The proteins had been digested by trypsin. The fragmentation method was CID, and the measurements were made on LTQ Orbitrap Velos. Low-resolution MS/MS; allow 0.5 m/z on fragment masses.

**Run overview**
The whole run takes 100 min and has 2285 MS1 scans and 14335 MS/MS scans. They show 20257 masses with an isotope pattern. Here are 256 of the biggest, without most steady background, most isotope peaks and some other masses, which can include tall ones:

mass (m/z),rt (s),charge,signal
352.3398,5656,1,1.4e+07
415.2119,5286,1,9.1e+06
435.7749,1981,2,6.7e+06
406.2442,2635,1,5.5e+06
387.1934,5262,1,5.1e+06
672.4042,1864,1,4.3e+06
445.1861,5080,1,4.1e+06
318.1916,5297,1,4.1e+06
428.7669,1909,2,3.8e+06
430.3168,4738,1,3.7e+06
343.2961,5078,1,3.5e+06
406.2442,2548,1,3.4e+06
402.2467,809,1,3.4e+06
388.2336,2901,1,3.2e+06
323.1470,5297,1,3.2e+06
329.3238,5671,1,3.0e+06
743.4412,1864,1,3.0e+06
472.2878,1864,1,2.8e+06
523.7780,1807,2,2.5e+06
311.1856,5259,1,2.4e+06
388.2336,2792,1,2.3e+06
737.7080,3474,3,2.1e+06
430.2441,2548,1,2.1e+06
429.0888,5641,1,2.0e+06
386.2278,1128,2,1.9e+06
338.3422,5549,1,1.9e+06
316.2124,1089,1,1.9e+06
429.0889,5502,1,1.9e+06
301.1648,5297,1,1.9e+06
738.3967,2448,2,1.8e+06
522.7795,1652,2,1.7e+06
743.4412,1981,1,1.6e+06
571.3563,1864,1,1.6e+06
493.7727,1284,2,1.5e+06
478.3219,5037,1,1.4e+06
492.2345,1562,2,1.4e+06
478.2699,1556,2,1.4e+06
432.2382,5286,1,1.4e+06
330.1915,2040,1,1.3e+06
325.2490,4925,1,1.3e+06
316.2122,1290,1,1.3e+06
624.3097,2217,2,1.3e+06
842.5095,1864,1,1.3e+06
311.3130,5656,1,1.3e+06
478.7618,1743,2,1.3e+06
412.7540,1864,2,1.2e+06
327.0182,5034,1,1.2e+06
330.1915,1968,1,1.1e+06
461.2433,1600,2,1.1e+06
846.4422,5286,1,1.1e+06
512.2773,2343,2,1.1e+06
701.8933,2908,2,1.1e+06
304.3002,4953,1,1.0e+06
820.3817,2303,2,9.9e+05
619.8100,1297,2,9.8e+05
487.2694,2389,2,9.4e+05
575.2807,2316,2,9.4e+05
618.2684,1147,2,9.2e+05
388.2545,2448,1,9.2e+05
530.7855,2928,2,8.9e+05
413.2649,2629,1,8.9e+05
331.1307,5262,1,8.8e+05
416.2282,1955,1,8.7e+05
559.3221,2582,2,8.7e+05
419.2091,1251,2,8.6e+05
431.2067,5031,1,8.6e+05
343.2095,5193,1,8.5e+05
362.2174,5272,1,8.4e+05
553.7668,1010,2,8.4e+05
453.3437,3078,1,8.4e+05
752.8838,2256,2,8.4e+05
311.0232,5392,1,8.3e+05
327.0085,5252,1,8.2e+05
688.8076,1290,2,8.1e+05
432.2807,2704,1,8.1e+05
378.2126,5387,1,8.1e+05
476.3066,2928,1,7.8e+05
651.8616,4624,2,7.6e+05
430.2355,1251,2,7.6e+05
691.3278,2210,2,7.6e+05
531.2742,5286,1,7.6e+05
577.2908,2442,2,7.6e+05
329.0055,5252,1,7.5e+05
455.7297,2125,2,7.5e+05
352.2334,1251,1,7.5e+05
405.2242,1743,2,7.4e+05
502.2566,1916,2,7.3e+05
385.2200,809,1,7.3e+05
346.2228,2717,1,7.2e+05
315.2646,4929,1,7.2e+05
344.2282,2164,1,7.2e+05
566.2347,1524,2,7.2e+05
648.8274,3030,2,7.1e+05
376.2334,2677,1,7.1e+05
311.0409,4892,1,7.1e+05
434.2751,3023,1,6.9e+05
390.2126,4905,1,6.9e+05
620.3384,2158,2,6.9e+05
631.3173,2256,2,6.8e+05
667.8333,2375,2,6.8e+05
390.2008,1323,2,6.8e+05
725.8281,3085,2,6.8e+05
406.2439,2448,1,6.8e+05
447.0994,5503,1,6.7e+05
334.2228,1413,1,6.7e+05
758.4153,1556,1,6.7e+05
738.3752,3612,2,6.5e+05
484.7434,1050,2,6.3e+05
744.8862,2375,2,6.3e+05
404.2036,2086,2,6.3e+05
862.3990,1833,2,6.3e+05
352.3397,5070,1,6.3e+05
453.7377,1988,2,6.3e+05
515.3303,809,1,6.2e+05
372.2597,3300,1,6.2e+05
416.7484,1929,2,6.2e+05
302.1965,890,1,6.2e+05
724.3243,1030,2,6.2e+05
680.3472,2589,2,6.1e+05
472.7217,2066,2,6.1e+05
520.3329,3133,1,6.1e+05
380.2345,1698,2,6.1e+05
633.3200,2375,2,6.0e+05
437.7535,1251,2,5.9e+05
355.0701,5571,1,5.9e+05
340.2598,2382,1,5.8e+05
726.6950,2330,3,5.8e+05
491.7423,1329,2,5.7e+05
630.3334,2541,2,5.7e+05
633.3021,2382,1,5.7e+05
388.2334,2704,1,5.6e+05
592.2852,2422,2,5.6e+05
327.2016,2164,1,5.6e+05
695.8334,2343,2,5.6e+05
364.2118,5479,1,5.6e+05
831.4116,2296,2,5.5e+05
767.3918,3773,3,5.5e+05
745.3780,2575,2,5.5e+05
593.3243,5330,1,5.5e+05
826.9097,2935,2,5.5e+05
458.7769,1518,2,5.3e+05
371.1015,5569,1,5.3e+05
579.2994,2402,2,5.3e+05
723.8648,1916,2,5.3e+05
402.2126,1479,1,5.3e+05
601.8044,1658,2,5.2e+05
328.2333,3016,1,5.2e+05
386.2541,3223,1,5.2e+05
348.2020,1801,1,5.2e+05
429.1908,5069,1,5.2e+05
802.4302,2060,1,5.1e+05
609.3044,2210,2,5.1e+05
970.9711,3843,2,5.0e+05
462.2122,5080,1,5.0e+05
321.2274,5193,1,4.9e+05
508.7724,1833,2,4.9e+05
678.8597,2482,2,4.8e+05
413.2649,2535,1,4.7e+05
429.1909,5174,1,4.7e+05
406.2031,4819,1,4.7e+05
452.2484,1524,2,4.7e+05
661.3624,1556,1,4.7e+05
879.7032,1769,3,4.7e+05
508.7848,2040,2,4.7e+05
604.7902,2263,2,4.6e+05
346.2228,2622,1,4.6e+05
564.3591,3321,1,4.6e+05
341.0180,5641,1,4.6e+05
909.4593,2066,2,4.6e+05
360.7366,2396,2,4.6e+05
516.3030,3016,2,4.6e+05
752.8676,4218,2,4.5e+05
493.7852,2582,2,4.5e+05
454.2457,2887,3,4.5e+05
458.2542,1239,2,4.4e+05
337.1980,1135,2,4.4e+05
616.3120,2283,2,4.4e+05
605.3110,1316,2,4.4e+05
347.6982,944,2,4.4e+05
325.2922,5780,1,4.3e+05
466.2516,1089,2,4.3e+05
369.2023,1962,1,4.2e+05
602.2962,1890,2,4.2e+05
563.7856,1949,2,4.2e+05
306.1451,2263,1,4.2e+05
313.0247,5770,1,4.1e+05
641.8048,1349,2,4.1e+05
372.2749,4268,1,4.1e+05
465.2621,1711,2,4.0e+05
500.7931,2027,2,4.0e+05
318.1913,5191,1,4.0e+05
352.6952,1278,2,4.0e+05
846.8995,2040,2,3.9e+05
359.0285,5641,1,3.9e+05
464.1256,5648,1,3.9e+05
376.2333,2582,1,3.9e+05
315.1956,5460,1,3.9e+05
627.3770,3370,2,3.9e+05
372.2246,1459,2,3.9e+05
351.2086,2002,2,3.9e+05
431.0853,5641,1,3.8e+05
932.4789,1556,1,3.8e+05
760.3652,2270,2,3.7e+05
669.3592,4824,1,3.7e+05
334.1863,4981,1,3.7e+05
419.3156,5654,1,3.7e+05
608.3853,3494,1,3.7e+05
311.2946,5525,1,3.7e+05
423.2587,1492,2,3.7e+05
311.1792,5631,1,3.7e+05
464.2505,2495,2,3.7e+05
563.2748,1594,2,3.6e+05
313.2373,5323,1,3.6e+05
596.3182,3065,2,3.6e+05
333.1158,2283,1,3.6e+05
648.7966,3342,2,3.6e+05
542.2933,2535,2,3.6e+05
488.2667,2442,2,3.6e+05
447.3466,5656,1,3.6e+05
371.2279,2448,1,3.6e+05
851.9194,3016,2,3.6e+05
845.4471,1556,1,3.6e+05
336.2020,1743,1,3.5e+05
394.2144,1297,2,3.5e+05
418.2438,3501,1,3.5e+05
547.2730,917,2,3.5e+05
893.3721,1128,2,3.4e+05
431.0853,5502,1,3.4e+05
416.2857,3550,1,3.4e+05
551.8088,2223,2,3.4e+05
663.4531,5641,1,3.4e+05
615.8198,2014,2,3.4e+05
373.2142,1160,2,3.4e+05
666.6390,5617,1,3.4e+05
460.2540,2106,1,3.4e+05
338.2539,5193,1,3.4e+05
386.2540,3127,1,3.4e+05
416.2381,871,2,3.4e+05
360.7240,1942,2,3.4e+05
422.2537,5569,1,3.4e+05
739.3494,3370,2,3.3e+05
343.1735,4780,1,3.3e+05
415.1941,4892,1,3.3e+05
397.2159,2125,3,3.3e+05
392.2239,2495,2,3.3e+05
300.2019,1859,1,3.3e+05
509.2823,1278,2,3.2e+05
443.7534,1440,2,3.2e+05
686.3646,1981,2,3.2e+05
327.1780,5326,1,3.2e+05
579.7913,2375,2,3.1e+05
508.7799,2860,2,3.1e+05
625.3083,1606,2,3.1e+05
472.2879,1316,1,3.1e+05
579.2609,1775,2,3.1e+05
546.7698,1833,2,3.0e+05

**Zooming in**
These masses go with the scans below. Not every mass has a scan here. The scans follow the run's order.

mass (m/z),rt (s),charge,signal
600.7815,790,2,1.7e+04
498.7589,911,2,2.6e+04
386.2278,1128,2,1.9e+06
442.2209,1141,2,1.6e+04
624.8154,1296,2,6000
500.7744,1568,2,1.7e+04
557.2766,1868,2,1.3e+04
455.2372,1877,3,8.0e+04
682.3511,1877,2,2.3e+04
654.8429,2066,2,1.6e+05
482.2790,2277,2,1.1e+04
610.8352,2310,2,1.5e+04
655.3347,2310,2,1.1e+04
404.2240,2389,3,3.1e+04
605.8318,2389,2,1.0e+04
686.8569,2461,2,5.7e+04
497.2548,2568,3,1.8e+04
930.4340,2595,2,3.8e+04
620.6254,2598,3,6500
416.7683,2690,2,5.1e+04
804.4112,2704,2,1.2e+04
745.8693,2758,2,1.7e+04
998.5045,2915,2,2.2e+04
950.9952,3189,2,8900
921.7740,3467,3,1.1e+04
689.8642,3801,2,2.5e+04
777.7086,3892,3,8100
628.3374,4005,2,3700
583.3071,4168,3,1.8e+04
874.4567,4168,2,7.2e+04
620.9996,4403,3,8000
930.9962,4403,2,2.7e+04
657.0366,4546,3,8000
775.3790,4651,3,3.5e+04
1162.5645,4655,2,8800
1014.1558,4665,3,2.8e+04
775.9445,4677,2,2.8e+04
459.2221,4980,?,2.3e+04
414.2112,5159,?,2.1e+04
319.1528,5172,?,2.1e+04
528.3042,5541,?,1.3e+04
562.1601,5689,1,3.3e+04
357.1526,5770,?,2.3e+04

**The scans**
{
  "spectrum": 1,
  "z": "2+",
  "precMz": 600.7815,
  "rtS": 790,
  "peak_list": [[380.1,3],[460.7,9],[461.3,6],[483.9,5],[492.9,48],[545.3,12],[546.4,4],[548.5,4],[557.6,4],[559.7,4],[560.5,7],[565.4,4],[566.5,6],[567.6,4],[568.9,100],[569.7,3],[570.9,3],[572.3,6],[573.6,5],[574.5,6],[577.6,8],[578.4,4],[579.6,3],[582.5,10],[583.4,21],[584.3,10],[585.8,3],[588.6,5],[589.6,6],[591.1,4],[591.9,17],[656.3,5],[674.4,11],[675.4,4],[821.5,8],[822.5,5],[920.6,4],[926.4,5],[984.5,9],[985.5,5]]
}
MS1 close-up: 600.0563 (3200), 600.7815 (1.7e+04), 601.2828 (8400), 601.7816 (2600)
Assignments:
b3 380.1
y8++ 492.9
y5 545.3
y5 isotope 546.4
parent-H2O++ 591.9
y6 674.4
y6 isotope 675.4
y7 821.5
y7 isotope 822.5
b8 926.4
y8 984.5
y8 isotope 985.5
Best candidate: SEYM(+15.99)EGNVKK
Probability correct: 0.99

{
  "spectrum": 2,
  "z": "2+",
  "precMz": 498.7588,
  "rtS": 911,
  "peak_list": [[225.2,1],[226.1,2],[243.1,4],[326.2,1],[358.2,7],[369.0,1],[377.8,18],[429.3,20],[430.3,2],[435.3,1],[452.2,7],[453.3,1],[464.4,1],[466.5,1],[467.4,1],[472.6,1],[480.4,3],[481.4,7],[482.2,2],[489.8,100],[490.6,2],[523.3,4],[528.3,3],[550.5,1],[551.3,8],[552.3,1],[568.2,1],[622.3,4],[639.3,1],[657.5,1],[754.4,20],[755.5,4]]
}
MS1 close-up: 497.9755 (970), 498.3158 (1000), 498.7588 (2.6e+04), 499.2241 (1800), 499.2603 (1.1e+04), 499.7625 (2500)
Assignments:
b2 243.1
y3 358.2
y7++ 377.8
y4 429.3
y4 isotope 430.3
b4-NH3 452.2
b4-NH3 isotope 453.3
parent-H2O++ 489.8
y5 528.3
b5-NH3 551.3
b5-NH3 isotope 552.3
b6-NH3 622.3
y7 754.4
y7 isotope 755.5
Best candidate: QNPEVAPNK
Probability correct: 0.99

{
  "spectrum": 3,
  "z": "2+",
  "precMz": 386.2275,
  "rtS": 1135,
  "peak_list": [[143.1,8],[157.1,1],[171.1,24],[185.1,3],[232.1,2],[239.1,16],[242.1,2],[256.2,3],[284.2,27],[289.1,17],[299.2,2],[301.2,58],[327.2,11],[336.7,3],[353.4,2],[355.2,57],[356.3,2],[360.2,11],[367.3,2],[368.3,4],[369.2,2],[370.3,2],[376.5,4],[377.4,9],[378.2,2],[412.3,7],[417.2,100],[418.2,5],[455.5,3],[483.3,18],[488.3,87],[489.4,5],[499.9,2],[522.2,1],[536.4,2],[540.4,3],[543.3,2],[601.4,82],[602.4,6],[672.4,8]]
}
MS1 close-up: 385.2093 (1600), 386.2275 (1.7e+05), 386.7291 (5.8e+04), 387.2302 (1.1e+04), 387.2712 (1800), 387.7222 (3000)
Assignments:
a2 143.1
b2 171.1
y2 232.1
a3 256.2
b3 284.2
y7++ 301.2
a4 327.2
b4 355.2
b4 isotope 356.3
y4 360.2
parent-H2O++ 377.4
b5 412.3
y5 417.2
y5 isotope 418.2
y6 488.3
y6 isotope 489.4
b7 540.4
y7 601.4
y7 isotope 602.4
Best candidate: LGLAGGAGR
Probability correct: 0.95

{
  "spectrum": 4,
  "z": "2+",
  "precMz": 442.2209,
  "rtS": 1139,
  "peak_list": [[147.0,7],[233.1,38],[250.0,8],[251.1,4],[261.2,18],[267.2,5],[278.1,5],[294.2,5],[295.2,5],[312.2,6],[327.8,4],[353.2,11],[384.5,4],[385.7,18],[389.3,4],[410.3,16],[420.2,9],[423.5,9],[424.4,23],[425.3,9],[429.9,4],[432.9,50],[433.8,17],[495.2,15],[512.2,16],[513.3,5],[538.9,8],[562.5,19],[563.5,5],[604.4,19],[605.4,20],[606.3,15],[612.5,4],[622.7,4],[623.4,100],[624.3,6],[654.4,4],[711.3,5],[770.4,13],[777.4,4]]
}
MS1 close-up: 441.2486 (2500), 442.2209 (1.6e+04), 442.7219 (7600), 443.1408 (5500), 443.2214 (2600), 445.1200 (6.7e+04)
Assignments:
y1 147.0
a2 233.1
b2 or y2 261.2
y3 389.3
parent-H2O++ 432.9
b4 495.2
y5-H2O or b5-H2O 605.4
y5 623.4
y5 isotope 624.3
Best candidate: M(+15.99)ISM(+15.99)KNK
Probability correct: 0.55
Could also be: LFQM(+15.99)NSK (confidence 0.20)

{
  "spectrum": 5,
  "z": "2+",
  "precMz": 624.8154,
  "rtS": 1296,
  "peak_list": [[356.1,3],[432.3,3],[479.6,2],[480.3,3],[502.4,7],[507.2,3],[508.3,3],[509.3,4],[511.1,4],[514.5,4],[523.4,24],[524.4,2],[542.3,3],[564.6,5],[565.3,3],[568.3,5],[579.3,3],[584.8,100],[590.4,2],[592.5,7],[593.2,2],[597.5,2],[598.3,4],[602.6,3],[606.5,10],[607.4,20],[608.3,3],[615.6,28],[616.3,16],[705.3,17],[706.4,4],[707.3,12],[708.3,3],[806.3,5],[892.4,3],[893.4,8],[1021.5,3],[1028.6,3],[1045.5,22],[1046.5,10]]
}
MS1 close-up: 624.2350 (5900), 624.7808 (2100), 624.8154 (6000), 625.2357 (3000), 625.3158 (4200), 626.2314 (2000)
Assignments:
b3 356.1
y4 480.3
b5 542.3
y10++ 568.3
y5 579.3
parent-H2O++ 615.6
y6 707.3
y6 isotope 708.3
y7 806.3
y8 893.4
y9 1021.5
b9 1045.5
b9 isotope 1046.5
Best candidate: LNQSVQVM(+15.99)EGK
Probability correct: 0.99

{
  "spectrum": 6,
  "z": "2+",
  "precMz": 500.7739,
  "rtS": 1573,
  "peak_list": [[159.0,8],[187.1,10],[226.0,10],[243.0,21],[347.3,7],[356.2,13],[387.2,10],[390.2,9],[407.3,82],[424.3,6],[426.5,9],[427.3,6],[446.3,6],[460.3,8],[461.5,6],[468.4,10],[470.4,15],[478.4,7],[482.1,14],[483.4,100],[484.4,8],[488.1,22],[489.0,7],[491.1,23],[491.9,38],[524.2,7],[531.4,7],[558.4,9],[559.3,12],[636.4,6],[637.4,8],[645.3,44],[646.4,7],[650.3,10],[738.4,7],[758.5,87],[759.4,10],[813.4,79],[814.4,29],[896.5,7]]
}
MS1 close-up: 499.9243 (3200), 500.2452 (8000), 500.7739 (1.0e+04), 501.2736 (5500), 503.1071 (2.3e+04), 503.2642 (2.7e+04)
Assignments:
b2-NH3 226.0
b2 243.0
y3 347.3
b3 356.2
y4 460.3
parent-H2O++ 491.9
b5-NH3 524.2
y5 531.4
b6-H2O 636.4
b6-NH3 637.4
y6 645.3
y6 isotope 646.4
y7 758.5
y7 isotope 759.4
Best candidate: NQINALEAK
Probability correct: 0.99

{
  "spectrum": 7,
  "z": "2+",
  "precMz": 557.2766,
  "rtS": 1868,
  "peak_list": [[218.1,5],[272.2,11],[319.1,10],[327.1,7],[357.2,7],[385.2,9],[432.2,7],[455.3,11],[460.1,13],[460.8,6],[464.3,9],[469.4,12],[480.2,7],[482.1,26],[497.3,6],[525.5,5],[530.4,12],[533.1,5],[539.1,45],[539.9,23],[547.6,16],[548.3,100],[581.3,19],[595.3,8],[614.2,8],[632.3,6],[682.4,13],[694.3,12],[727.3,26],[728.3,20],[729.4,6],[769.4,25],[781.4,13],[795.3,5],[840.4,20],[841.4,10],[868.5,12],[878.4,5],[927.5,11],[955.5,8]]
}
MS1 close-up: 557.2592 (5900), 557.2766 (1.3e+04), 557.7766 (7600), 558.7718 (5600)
Assignments:
y9-H2O++ 469.4
y4 480.2
b6 533.1
parent-H2O++ 548.3
y5 581.3
y6 694.3
y7 or b8 781.4
y8 868.5
b9-H2O 878.4
y9 955.5
Best candidate: TGSSSITFDAK
Probability correct: 0.99

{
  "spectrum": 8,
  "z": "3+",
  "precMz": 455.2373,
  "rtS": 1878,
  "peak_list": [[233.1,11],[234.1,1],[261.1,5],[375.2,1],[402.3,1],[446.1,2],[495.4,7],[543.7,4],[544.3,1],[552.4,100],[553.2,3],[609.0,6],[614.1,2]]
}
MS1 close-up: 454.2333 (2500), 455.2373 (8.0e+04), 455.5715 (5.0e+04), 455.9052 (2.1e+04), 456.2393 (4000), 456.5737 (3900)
Assignments:
y2 261.1
b10++ 552.4
Best candidate: RKGMSEDVSINK
Probability correct: 0.90

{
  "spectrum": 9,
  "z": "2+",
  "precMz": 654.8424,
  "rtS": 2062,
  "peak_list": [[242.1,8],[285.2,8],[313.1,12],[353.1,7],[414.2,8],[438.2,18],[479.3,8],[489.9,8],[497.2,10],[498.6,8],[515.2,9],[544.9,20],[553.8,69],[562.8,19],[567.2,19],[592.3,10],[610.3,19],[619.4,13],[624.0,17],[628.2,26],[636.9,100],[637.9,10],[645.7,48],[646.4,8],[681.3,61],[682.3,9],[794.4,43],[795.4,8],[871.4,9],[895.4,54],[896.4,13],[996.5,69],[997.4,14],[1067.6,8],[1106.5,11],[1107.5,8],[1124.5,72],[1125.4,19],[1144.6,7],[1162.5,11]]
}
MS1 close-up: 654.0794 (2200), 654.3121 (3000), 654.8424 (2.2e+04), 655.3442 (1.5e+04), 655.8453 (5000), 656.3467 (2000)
Assignments:
b3 242.1
a4 285.2
b4 313.1
b5 414.2
y3 438.2
y8-H2O++ 489.9
b6-H2O 497.2
y8++ 498.6
b6 515.2
y10-H2O++ 553.8
y10++ 562.8
y4 567.2
b7-H2O 610.3
y11++ 619.4
b7 628.2
parent-H2O++ 645.7
y5 681.3
y5 isotope 682.3
y6 794.4
y6 isotope 795.4
b9 871.4
y7 895.4
y7 isotope 896.4
y8 996.5
y8 isotope 997.4
y9 1067.6
y10-H2O 1106.5
y10 1124.5
y10 isotope 1125.4
b11-H2O 1144.6
b11 1162.5
Best candidate: AIGATTLNEYQK
Probability correct: 0.99

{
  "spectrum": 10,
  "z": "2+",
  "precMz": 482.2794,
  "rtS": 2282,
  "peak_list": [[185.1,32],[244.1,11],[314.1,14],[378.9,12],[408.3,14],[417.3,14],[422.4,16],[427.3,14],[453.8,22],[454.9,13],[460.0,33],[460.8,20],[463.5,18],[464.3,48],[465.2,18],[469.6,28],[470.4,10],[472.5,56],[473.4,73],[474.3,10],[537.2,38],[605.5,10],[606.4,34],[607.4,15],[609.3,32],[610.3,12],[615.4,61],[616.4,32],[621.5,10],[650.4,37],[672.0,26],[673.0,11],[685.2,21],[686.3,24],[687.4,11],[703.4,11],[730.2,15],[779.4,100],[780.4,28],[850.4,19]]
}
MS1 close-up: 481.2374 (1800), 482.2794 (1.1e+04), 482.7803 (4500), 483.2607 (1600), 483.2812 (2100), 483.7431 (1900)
Assignments:
b2 185.1
y2-NH3 244.1
b3 314.1
b4 427.3
parent-H2O++ 473.4
y4 537.2
y5 650.4
b6 703.4
y6 779.4
y6 isotope 780.4
y7 850.4
Best candidate: LAEIYINK
Probability correct: 0.99

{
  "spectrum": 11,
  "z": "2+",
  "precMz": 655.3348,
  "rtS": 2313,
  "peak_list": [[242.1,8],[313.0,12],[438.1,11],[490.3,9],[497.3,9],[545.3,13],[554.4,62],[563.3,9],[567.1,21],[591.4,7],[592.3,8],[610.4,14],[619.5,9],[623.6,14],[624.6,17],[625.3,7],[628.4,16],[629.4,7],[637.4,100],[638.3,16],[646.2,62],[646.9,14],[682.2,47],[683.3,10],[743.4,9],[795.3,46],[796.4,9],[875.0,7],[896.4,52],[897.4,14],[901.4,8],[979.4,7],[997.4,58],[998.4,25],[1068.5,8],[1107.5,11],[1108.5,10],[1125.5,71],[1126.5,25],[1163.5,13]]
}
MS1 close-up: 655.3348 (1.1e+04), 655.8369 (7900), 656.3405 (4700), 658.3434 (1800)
Relative to scan 9, this peptide measures about 0.98 Da heavier. The peaks in common include scan 9's b3, b4, b7, y3 and y4.
Assignments:
b3 242.1
b4 313.0
y3 438.1
y8-H2O++ 490.3
b6-H2O 497.3
y10-H2O++ 554.4
y10++ 563.3
y4 567.1
b7 628.4
b7 isotope 629.4
parent-H2O++ 646.2
y5 682.2
y5 isotope 683.3
b8 743.4
y6 795.3
y6 isotope 796.4
y7 896.4
y7 isotope 897.4
y8-H2O 979.4
y8 997.4
y8 isotope 998.4
y9 1068.5
y10-H2O 1107.5
y10 1125.5
y10 isotope 1126.5
b11 1163.5
Best candidate: AIGATTLN(+0.98)EYQK
Probability correct: 0.99

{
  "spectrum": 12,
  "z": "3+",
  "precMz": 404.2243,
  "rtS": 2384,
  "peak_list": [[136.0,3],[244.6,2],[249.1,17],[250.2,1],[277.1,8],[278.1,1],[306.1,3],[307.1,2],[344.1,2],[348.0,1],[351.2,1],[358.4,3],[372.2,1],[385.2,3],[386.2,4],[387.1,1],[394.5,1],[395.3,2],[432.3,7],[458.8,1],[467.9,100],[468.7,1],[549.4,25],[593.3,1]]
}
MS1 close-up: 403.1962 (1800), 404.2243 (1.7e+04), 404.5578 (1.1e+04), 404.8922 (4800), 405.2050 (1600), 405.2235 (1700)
Assignments:
immonium Y 136.0
a2 249.1
b2 277.1
y7++ 432.3
y8++ 467.9
y9++ 549.4
Best candidate: LYAFLDGQKR
Probability correct: 0.99

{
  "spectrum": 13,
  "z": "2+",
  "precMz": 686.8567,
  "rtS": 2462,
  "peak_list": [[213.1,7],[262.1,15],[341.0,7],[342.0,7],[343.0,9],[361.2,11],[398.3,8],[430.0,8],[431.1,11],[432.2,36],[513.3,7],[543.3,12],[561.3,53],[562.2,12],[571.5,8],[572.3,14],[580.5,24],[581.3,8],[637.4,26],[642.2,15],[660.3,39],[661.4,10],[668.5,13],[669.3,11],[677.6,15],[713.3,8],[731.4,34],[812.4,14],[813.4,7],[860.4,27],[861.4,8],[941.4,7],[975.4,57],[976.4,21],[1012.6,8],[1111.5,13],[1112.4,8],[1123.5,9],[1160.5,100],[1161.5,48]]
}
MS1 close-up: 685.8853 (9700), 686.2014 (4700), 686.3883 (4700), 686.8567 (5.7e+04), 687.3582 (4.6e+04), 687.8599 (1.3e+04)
Assignments:
b2 213.1
y2 262.1
y3 361.2
b4 398.3
y4 432.2
b5 513.3
y5-H2O or y10-H2O++ 543.3
y5 561.3
y5 isotope 562.2
y12++ 637.4
b6 642.2
y6 660.3
y6 isotope 661.4
parent-H2O++ 677.6
y7 731.4
b8 812.4
b8 isotope 813.4
y8 860.4
y8 isotope 861.4
b9 941.4
y9 975.4
y9 isotope 976.4
b10 1012.6
b11 1111.5
b11 isotope 1112.4
y11 1160.5
y11 isotope 1161.5
Best candidate: VIGQDEAVEAVSR
Probability correct: 0.99

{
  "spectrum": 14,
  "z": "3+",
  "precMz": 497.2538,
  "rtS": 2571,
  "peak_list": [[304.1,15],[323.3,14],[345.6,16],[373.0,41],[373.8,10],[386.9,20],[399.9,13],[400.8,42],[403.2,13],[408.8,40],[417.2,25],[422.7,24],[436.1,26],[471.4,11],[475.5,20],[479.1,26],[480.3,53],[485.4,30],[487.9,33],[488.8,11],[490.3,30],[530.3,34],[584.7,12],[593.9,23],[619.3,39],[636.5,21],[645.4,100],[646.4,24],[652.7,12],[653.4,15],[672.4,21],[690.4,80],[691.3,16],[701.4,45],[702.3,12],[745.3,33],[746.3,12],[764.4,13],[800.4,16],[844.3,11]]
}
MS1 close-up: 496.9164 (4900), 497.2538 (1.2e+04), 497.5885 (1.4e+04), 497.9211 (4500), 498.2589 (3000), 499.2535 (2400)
Assignments:
y2 304.1
b8++ 400.8
y3 403.2
y4 490.3
b12++ 593.9
y5 619.3
y12-H2O++ 636.5
y12++ 645.4
y6 690.4
y6 isotope 691.3
b7 701.4
b7 isotope 702.3
b8 800.4
Best candidate: VTATVNDVAESVER
Probability correct: 0.99

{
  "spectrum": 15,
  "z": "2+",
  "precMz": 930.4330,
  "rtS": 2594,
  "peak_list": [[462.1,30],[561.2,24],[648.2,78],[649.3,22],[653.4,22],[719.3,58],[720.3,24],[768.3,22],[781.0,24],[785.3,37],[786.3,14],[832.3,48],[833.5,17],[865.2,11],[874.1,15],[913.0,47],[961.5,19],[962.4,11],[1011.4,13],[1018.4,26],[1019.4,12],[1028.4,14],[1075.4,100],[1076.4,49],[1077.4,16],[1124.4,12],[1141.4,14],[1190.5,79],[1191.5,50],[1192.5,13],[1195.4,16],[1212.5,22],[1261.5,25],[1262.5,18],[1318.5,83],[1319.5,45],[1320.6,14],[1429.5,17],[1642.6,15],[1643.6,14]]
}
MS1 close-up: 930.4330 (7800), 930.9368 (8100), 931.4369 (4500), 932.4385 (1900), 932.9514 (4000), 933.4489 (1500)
Assignments:
y4 462.1
y5 561.2
y6 648.2
y6 isotope 649.3
y7 719.3
y7 isotope 720.3
b8-NH3 768.3
y16++ 781.0
b8 785.3
b8 isotope 786.3
y8 832.3
y8 isotope 833.5
y18++ 874.1
y9 961.5
y9 isotope 962.4
b11-NH3 1011.4
y10 1018.4
y10 isotope 1019.4
b11 1028.4
y11 1075.4
y11 isotope 1076.4
b12-NH3 1124.4
b12 1141.4
y12 1190.5
y12 isotope 1191.5
b13-NH3 1195.4
b13 1212.5
y13 1261.5
y13 isotope 1262.5
y14 1318.5
y14 isotope 1319.5
y15-NH3 1429.5
b17 1642.6
b17 isotope 1643.6
Best candidate: IGENQGADGGELASVEDAK
Probability correct: 0.99

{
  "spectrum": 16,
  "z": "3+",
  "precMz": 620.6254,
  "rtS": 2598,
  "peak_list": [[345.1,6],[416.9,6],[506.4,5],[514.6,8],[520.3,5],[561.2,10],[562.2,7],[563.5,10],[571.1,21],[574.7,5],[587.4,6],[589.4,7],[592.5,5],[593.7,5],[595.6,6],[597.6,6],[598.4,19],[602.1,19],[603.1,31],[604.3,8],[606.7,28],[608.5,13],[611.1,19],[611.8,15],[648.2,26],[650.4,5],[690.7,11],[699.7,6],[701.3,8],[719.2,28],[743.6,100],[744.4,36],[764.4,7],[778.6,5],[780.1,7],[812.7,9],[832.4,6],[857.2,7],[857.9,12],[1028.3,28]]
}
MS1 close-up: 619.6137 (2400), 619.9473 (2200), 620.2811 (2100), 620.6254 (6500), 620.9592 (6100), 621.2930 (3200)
The same neutral mass as scan 15, at another charge and at about the same time. Recurring here: scan 15's b11, y5, y6, y7 and y8.
Assignments:
y8++ 416.9
b11++ 514.6
y5 561.2
b12++ or a6 571.1
y12++ 595.6
b13++ 606.7
y6 648.2
b14++ 650.4
b15-H2O++ 690.7
b15++ 699.7
y7-H2O 701.3
y7 719.2
b16++ 764.4
b17-H2O++ 812.7
y8 832.4
b11 1028.3
Best candidate: IGENQGADGGELASVEDAK
Probability correct: 0.90

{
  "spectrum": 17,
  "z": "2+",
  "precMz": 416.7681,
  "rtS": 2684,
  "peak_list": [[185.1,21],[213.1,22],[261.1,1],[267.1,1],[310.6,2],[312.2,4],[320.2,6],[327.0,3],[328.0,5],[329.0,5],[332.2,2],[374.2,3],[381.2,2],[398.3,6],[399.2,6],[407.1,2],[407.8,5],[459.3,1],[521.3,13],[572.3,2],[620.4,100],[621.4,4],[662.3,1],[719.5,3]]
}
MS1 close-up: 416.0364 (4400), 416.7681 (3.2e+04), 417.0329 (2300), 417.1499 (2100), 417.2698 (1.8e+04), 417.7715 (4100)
Assignments:
a2 185.1
b2 213.1
b3 312.2
y3 374.2
parent-H2O++ 407.8
b4 459.3
y4 521.3
b5 572.3
y5 620.4
y5 isotope 621.4
y6 719.5
Best candidate: LVVFLNK
Probability correct: 0.45
Could also be: IVVFLNK (confidence 0.45)

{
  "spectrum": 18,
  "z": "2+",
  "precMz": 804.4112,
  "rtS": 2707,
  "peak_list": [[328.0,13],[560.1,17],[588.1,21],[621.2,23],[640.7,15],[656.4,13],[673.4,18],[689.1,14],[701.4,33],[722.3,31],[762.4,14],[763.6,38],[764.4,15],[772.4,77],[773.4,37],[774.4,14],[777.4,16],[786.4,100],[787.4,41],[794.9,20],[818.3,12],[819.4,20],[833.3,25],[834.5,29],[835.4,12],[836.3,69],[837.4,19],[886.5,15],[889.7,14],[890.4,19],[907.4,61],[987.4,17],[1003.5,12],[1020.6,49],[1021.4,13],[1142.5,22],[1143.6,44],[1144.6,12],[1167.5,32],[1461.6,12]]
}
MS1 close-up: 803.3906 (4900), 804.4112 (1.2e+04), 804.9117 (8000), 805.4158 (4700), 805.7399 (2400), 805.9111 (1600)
Assignments:
b3 328.0
b5 588.1
y5 621.2
y11++ 640.7
a6 673.4
b6 701.4
y6 722.3
b7 772.4
b7 isotope 773.4
y7-H2O 818.3
y7 836.3
y7 isotope 837.4
b8 886.5
y8-NH3 890.4
y8 907.4
b9 987.4
y9-NH3 1003.5
y9 1020.6
y9 isotope 1021.4
y10 1167.5
b13 1461.6
Best candidate: IVDLM(+15.99)LANTNNM(+15.99)VK
Probability correct: 0.99

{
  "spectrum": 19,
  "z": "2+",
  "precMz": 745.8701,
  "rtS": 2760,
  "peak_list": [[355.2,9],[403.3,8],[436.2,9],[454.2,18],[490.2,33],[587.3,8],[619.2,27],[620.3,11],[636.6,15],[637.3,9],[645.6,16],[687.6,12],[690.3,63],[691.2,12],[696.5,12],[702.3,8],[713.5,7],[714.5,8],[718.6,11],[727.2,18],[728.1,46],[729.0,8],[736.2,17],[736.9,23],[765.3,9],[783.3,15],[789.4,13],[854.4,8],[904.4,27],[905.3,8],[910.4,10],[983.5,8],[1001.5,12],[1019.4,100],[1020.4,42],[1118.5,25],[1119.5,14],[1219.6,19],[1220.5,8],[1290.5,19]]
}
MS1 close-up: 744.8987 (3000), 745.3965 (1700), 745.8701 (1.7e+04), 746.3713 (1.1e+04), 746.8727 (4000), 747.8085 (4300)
Against scan 14, this peptide measures about 0.99 Da heavier. Shared peaks include scan 14's y3, y4, y5 and y6.
Assignments:
b4-H2O 355.2
y3 403.3
b5-H2O 454.2
y4 490.2
b6 587.3
y5 619.2
y5 isotope 620.3
y6 690.3
y6 isotope 691.2
y13++ 696.5
b7 702.3
parent-H2O++ 736.9
b8-H2O 783.3
y7 789.4
b9-H2O 854.4
y8 904.4
y8 isotope 905.3
b10-H2O 983.5
b10 1001.5
y9 1019.4
y9 isotope 1020.4
y10 1118.5
y10 isotope 1119.5
y11 1219.6
y11 isotope 1220.5
y12 1290.5
Best candidate: VTATVN(+0.98)DVAESVER
Probability correct: 0.99

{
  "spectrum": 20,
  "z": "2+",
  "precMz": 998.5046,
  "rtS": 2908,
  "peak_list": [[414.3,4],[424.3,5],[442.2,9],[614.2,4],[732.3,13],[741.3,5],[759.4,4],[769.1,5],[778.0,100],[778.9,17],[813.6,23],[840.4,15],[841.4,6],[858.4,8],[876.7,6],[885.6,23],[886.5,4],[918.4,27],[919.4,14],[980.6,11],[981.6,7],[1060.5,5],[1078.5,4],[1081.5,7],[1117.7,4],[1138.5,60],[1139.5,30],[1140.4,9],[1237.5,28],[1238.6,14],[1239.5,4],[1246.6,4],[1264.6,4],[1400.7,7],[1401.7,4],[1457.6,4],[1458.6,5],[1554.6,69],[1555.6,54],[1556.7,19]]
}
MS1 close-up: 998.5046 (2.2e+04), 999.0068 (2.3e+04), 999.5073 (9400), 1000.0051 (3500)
Assignments:
a5 414.3
b5-H2O 424.3
b5 442.2
y7 732.3
b8-H2O 741.3
b8 759.4
y15++ 778.0
y16++ 813.6
b9-H2O 840.4
b9 858.4
y18++ 885.6
y9 918.4
y9 isotope 919.4
b11-H2O 1060.5
b11 1078.5
y10 1081.5
y11 1138.5
y11 isotope 1139.5
y12 1237.5
y12 isotope 1238.6
b13-H2O 1246.6
b13 1264.6
y13 1400.7
y13 isotope 1401.7
y14 1457.6
y14 isotope 1458.6
y15 1554.6
y15 isotope 1555.6
Best candidate: LIGSAPGYVGYGEGGQLTEK
Probability correct: 0.99

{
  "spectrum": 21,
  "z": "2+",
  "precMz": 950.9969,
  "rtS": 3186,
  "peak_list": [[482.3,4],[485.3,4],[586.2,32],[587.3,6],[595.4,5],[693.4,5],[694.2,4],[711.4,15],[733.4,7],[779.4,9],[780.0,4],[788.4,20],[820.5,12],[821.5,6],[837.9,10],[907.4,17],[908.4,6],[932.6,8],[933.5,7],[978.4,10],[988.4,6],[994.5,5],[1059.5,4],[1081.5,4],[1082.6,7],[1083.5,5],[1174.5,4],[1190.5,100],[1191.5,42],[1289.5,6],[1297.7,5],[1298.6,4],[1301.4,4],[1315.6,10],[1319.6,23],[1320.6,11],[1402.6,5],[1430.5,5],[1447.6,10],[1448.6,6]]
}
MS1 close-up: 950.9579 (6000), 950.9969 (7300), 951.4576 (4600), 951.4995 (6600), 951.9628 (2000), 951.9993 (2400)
Assignments:
y6 586.2
y6 isotope 587.3
b6-H2O 693.4
b6 711.4
y7 733.4
y15-H2O++ 779.4
y15++ 788.4
y8 820.5
y8 isotope 821.5
y16++ 837.9
y9 907.4
y9 isotope 908.4
y10 978.4
b9 994.5
b10 1081.5
y12 1190.5
y12 isotope 1191.5
b12-H2O 1297.7
b12 1315.6
y13 1319.6
y13 isotope 1320.6
y14 1447.6
y14 isotope 1448.6
Best candidate: LLVQQEPDASSFPSGGIR
Probability correct: 0.90

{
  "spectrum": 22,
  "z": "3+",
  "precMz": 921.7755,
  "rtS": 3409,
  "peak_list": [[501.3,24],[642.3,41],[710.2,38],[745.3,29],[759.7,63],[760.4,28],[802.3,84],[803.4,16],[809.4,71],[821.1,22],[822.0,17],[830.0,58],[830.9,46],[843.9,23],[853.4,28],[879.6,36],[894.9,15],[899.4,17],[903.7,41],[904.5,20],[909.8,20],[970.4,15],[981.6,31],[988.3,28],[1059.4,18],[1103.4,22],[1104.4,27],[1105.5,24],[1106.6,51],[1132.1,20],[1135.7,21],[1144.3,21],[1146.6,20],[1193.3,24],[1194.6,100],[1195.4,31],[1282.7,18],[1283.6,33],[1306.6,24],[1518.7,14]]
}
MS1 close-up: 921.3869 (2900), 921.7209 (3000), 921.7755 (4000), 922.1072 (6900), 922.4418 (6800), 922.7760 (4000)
Assignments:
b14++ 710.2
b15++ 759.7
b16++ 809.4
b17-H2O++ 843.9
b17++ 853.4
y10 1059.4
b11-H2O 1104.4
y23-H2O++ 1135.7
y23++ 1144.3
y11 1146.6
b12 1193.3
b24++ 1194.6
b13 1306.6
b15 1518.7
Best candidate: NM(+15.99)ITGAAQM(+15.99)DGAILVVSDADGPMPQTK
Probability correct: 0.90

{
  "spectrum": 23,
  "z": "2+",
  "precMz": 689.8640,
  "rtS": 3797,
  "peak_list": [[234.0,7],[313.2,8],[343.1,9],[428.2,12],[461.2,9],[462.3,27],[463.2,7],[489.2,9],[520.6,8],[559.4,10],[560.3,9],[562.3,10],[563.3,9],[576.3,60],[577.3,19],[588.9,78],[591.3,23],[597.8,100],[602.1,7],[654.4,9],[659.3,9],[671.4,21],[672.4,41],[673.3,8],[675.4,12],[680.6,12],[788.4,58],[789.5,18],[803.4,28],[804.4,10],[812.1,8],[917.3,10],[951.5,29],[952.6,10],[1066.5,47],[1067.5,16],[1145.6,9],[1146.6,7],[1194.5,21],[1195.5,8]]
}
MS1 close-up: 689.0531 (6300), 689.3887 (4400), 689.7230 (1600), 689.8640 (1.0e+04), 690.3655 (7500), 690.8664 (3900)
Assignments:
y2 234.0
b3 313.2
b4 428.2
y4 462.3
y4 isotope 463.2
y5 576.3
y5 isotope 577.3
y10-H2O++ 588.9
b5 591.3
y10++ 597.8
y11++ 654.4
y6-H2O 671.4
y6-NH3 or b6-H2O 672.4
y7 788.4
y7 isotope 789.5
b7 803.4
b7 isotope 804.4
y8 951.5
y8 isotope 952.6
y9 1066.5
y9 isotope 1067.5
b10 1145.6
b10 isotope 1146.6
y10 1194.5
y10 isotope 1195.5
Best candidate: AIQDYVLNDLSK
Probability correct: 0.99

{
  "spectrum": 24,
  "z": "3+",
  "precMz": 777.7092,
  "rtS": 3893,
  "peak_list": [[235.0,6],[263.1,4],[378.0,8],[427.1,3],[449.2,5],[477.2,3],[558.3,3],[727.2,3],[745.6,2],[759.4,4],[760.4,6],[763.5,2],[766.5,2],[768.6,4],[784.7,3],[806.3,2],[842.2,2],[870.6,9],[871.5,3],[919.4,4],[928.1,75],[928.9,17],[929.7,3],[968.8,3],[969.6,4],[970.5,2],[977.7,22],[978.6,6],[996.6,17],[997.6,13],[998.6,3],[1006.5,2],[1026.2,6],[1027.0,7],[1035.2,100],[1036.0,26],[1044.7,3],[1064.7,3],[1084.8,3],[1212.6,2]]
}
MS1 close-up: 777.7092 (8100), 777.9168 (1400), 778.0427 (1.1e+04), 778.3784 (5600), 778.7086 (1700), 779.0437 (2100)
Assignments:
a2 235.0
b2 263.1
b3 378.0
a4 449.2
b4 477.2
y12++ 727.2
b13++ 763.5
y13++ 784.7
y7 806.3
y14++ 842.2
y15++ 870.6
y16++ 928.1
y8 969.6
y8 isotope 970.5
y17++ 977.7
b9 1006.5
y18++ 1035.2
b18++ 1064.7
y10 1212.6
Best candidate: YVDVN(+0.98)GDNKIDQYDQVFLGK
Probability correct: 0.90
Could also be: YVDVNGDN(+0.98)KIDQYDQVFLGK (confidence 0.10)

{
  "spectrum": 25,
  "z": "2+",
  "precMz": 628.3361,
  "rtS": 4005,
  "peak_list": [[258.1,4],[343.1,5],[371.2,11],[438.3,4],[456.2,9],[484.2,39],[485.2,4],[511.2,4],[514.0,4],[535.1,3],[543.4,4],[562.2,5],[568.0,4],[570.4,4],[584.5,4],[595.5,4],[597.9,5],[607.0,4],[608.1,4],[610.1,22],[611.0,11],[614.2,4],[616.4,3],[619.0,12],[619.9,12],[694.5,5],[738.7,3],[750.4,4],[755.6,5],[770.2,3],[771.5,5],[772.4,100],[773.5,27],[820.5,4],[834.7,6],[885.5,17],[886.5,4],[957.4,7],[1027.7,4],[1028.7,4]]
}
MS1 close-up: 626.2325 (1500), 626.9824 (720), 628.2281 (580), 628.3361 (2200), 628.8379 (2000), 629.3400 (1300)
Assignments:
b3 258.1
a4 343.1
b4 371.2
a5 456.2
b5 484.2
b5 isotope 485.2
y4 562.2
b7 694.5
y6 772.4
y6 isotope 773.5
y7 885.5
y7 isotope 886.5
Best candidate: AADLLPINWDK
Probability correct: 0.90

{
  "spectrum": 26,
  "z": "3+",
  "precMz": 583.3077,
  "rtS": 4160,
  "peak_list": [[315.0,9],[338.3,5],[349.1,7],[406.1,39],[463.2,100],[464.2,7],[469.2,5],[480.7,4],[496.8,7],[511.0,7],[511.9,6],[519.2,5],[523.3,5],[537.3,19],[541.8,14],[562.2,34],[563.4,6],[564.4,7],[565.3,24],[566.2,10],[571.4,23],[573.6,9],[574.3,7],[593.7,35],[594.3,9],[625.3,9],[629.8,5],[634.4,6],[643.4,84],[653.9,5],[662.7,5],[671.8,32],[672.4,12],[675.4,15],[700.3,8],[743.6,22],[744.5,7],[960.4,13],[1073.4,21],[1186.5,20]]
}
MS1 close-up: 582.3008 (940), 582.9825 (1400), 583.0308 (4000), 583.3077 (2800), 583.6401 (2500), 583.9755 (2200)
Assignments:
y7++ 338.3
y3 349.1
y4 406.1
y5 463.2
y5 isotope 464.2
b9++ 480.7
b10++ 537.3
y6 562.2
b11++ 593.7
b12-H2O++ 634.4
b12++ 643.4
b13++ 671.8
y7 675.4
b14++ 700.3
b9 960.4
b10 1073.4
b11 1186.5
Best candidate: LSTSDIDEVILVGGSSR
Probability correct: 0.90

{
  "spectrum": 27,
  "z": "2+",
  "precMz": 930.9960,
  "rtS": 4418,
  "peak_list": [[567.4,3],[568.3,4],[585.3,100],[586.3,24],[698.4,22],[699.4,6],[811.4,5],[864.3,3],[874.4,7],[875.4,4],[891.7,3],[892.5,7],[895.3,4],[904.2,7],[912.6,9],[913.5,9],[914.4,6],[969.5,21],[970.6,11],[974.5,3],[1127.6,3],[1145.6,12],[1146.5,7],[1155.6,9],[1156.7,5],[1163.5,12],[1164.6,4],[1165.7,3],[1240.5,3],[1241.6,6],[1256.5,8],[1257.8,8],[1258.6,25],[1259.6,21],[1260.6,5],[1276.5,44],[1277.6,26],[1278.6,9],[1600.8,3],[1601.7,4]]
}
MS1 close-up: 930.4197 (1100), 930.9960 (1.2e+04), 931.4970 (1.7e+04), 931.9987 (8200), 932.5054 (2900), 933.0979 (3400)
Assignments:
y5-H2O 567.4
y5-NH3 568.3
y5 585.3
y5 isotope 586.3
y6 698.4
y6 isotope 699.4
y7 811.4
a7 864.3
b7-H2O 874.4
b7 892.5
y8 912.6
y9 969.5
y9 isotope 970.6
b10-H2O 1145.6
y10 1155.6
y10 isotope 1156.7
b10 1163.5
b10 isotope 1164.6
y11 1256.5
b11-H2O 1258.6
b11 1276.5
b11 isotope 1277.6
b14 1600.8
Best candidate: AEYLQTWGTLIPNINK
Probability correct: 0.99

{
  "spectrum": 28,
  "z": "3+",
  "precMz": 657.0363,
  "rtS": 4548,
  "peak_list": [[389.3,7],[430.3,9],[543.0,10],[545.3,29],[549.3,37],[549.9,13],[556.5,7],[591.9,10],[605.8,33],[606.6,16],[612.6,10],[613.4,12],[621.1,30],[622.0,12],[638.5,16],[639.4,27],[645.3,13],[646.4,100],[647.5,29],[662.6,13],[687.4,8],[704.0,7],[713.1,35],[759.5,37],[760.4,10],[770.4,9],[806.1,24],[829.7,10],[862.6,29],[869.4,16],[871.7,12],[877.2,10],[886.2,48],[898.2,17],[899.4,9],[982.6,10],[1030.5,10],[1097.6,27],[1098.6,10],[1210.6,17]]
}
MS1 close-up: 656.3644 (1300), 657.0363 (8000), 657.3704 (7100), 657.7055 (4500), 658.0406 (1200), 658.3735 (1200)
Assignments:
y4 430.3
y5 545.3
b10++ 549.3
b11++ 605.8
y6 646.4
y6 isotope 647.5
b12++ 662.6
b13-H2O++ 704.0
b13++ 713.1
y7 759.5
y7 isotope 760.4
b14++ or a7 770.4
b15++ 806.1
y15++ 829.7
b16++ 862.6
b8 869.4
y16++ 886.2
b17++ 898.2
b9 982.6
b10 1097.6
b10 isotope 1098.6
b11 1210.6
Best candidate: VVIDQDKAIDIITDAIAR
Probability correct: 0.99

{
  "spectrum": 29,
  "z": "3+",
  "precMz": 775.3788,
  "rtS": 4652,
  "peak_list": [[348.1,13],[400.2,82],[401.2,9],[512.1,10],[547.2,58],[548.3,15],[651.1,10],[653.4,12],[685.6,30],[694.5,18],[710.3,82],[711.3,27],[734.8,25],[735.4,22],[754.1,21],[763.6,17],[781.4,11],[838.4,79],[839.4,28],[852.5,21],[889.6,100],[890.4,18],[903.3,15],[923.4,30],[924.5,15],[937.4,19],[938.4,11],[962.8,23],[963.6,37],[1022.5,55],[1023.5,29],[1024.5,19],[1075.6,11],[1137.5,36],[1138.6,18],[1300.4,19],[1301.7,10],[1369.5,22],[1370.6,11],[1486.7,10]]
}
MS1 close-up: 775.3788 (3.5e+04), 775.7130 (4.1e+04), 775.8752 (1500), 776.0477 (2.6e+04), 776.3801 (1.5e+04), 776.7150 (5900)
Assignments:
y3 400.2
y3 isotope 401.2
b10++ or a5 512.1
y4 547.2
y4 isotope 548.3
b6 653.4
b13++ 694.5
y5 710.3
y5 isotope 711.3
b14-H2O++ 734.8
b7 781.4
y6 838.4
y6 isotope 839.4
b8 852.5
b16++ 889.6
b9 923.4
b9 isotope 924.5
y7 937.4
y7 isotope 938.4
b17++ 962.8
b10 1022.5
b10 isotope 1023.5
y8 1024.5
b19++ 1075.6
b11 1137.5
b11 isotope 1138.6
b14 1486.7
Best candidate: LPDDVLQAAVDYSVQYM(+15.99)PQR
Probability correct: 0.99

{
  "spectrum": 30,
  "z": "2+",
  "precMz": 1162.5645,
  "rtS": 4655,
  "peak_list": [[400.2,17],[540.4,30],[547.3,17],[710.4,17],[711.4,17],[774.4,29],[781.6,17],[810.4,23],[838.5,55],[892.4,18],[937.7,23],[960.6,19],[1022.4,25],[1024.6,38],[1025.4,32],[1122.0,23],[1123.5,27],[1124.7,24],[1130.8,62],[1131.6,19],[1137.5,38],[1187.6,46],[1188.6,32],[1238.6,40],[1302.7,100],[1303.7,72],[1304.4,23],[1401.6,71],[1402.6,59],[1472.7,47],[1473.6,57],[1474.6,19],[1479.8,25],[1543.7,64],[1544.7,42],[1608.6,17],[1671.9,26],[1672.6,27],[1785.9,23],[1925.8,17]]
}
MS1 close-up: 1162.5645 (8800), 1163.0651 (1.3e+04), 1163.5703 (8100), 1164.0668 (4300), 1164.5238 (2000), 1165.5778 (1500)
Same neutral mass as scan 29, in a different charge state and at about the same time. Shared peaks include that scan's b7, b11, y3, y4, y5, y6, y7 and y8.
Assignments:
y3 400.2
b5 540.4
y4 547.3
y5 710.4
b7 781.6
y6 838.5
y7 937.7
y8 1024.6
b11 1137.5
y9 1187.6
y9 isotope 1188.6
y10 1302.7
y10 isotope 1303.7
y11 1401.6
y11 isotope 1402.6
y12 1472.7
y13 1543.7
y13 isotope 1544.7
y14 1671.9
Best candidate: LPDDVLQAAVDYSVQYM(+15.99)PQR
Probability correct: 0.99

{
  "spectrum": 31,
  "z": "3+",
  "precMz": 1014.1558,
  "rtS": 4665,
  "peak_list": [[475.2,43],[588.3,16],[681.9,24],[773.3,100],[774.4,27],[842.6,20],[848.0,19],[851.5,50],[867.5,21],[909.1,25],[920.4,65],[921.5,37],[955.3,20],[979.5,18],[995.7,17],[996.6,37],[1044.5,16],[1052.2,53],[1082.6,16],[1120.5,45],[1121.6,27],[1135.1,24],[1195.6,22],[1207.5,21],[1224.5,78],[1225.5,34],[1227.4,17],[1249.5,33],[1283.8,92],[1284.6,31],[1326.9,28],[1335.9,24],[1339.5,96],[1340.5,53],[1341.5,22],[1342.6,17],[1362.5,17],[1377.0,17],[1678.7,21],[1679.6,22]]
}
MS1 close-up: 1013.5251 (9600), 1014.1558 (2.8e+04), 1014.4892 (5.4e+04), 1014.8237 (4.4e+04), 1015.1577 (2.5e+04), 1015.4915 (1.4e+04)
Assignments:
y4 475.2
y5 588.3
y12++ 681.9
y7 773.3
y7 isotope 774.4
y15-H2O++ 842.6
y15++ 851.5
y16++ 909.1
y8 920.4
y8 isotope 921.5
b10 996.6
b20-H2O++ 1052.2
y10 1120.5
y10 isotope 1121.6
b12-NH3 1207.5
b12 1224.5
b12 isotope 1225.5
b23++ 1227.4
y11 1249.5
b24++ 1283.8
y24++ 1335.9
b13 1339.5
b13 isotope 1340.5
y12 1362.5
b26++ 1377.0
b16 1678.7
b16 isotope 1679.6
Best candidate: GANQPASQELDLDPEILETVM(+15.99)GQLDANR
Probability correct: 0.90

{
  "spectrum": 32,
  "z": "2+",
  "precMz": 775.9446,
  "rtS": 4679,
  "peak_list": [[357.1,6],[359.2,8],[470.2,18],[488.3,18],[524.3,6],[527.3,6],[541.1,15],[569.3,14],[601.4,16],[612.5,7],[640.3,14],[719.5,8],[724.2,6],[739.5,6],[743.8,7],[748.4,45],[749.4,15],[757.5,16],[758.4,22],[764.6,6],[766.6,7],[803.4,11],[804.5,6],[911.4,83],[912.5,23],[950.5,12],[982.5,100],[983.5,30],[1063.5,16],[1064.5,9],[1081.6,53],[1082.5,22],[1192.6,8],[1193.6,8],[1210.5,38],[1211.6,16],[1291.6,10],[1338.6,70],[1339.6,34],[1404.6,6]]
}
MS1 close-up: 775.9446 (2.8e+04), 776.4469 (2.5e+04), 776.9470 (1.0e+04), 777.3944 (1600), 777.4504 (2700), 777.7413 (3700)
Assignments:
y3 359.2
b5 470.2
y4 488.3
b6 569.3
y5 601.4
b7 640.3
y13++ 719.5
y6 748.4
y6 isotope 749.4
b8 803.4
b8 isotope 804.5
y7 911.4
y7 isotope 912.5
b9 950.5
y8 982.5
y8 isotope 983.5
b10 1063.5
y9 1081.6
y9 isotope 1082.5
b11 1192.6
y10 1210.5
y10 isotope 1211.6
b12 1291.6
y12 1338.6
y12 isotope 1339.6
b13 1404.6
Best candidate: IVGAEVAYFIEVLK
Probability correct: 0.99

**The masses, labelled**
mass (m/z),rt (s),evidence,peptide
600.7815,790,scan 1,SEYM(+15.99)EGNVKK
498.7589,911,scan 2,QNPEVAPNK
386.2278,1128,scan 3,LGLAGGAGR
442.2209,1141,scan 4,M(+15.99)ISM(+15.99)KNK (uncertain)
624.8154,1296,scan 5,LNQSVQVM(+15.99)EGK
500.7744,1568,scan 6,NQINALEAK
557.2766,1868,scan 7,TGSSSITFDAK
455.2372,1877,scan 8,RKGMSEDVSINK
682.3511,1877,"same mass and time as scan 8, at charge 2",RKGMSEDVSINK
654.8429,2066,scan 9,AIGATTLNEYQK
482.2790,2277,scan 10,LAEIYINK
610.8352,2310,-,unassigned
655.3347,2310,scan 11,AIGATTLN(+0.98)EYQK
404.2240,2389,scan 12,LYAFLDGQKR
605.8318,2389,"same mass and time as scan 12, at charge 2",LYAFLDGQKR
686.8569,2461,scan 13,VIGQDEAVEAVSR
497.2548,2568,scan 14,VTATVNDVAESVER
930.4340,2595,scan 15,IGENQGADGGELASVEDAK
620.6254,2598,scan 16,IGENQGADGGELASVEDAK
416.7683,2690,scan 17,LVVFLNK (I or L uncertain)
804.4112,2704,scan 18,IVDLM(+15.99)LANTNNM(+15.99)VK
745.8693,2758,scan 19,VTATVN(+0.98)DVAESVER
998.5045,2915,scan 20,LIGSAPGYVGYGEGGQLTEK
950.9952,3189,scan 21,LLVQQEPDASSFPSGGIR
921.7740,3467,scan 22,NM(+15.99)ITGAAQM(+15.99)DGAILVVSDADGPMPQTK
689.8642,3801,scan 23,AIQDYVLNDLSK
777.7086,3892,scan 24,YVDVN(+0.98)GDNKIDQYDQVFLGK (site uncertain)
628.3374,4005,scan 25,AADLLPINWDK
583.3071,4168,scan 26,LSTSDIDEVILVGGSSR
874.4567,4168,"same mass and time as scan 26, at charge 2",LSTSDIDEVILVGGSSR
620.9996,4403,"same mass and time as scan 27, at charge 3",AEYLQTWGTLIPNINK
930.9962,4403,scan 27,AEYLQTWGTLIPNINK
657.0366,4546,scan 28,VVIDQDKAIDIITDAIAR
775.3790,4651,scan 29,LPDDVLQAAVDYSVQYM(+15.99)PQR
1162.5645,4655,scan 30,LPDDVLQAAVDYSVQYM(+15.99)PQR
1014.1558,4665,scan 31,GANQPASQELDLDPEILETVM(+15.99)GQLDANR
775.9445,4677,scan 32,IVGAEVAYFIEVLK
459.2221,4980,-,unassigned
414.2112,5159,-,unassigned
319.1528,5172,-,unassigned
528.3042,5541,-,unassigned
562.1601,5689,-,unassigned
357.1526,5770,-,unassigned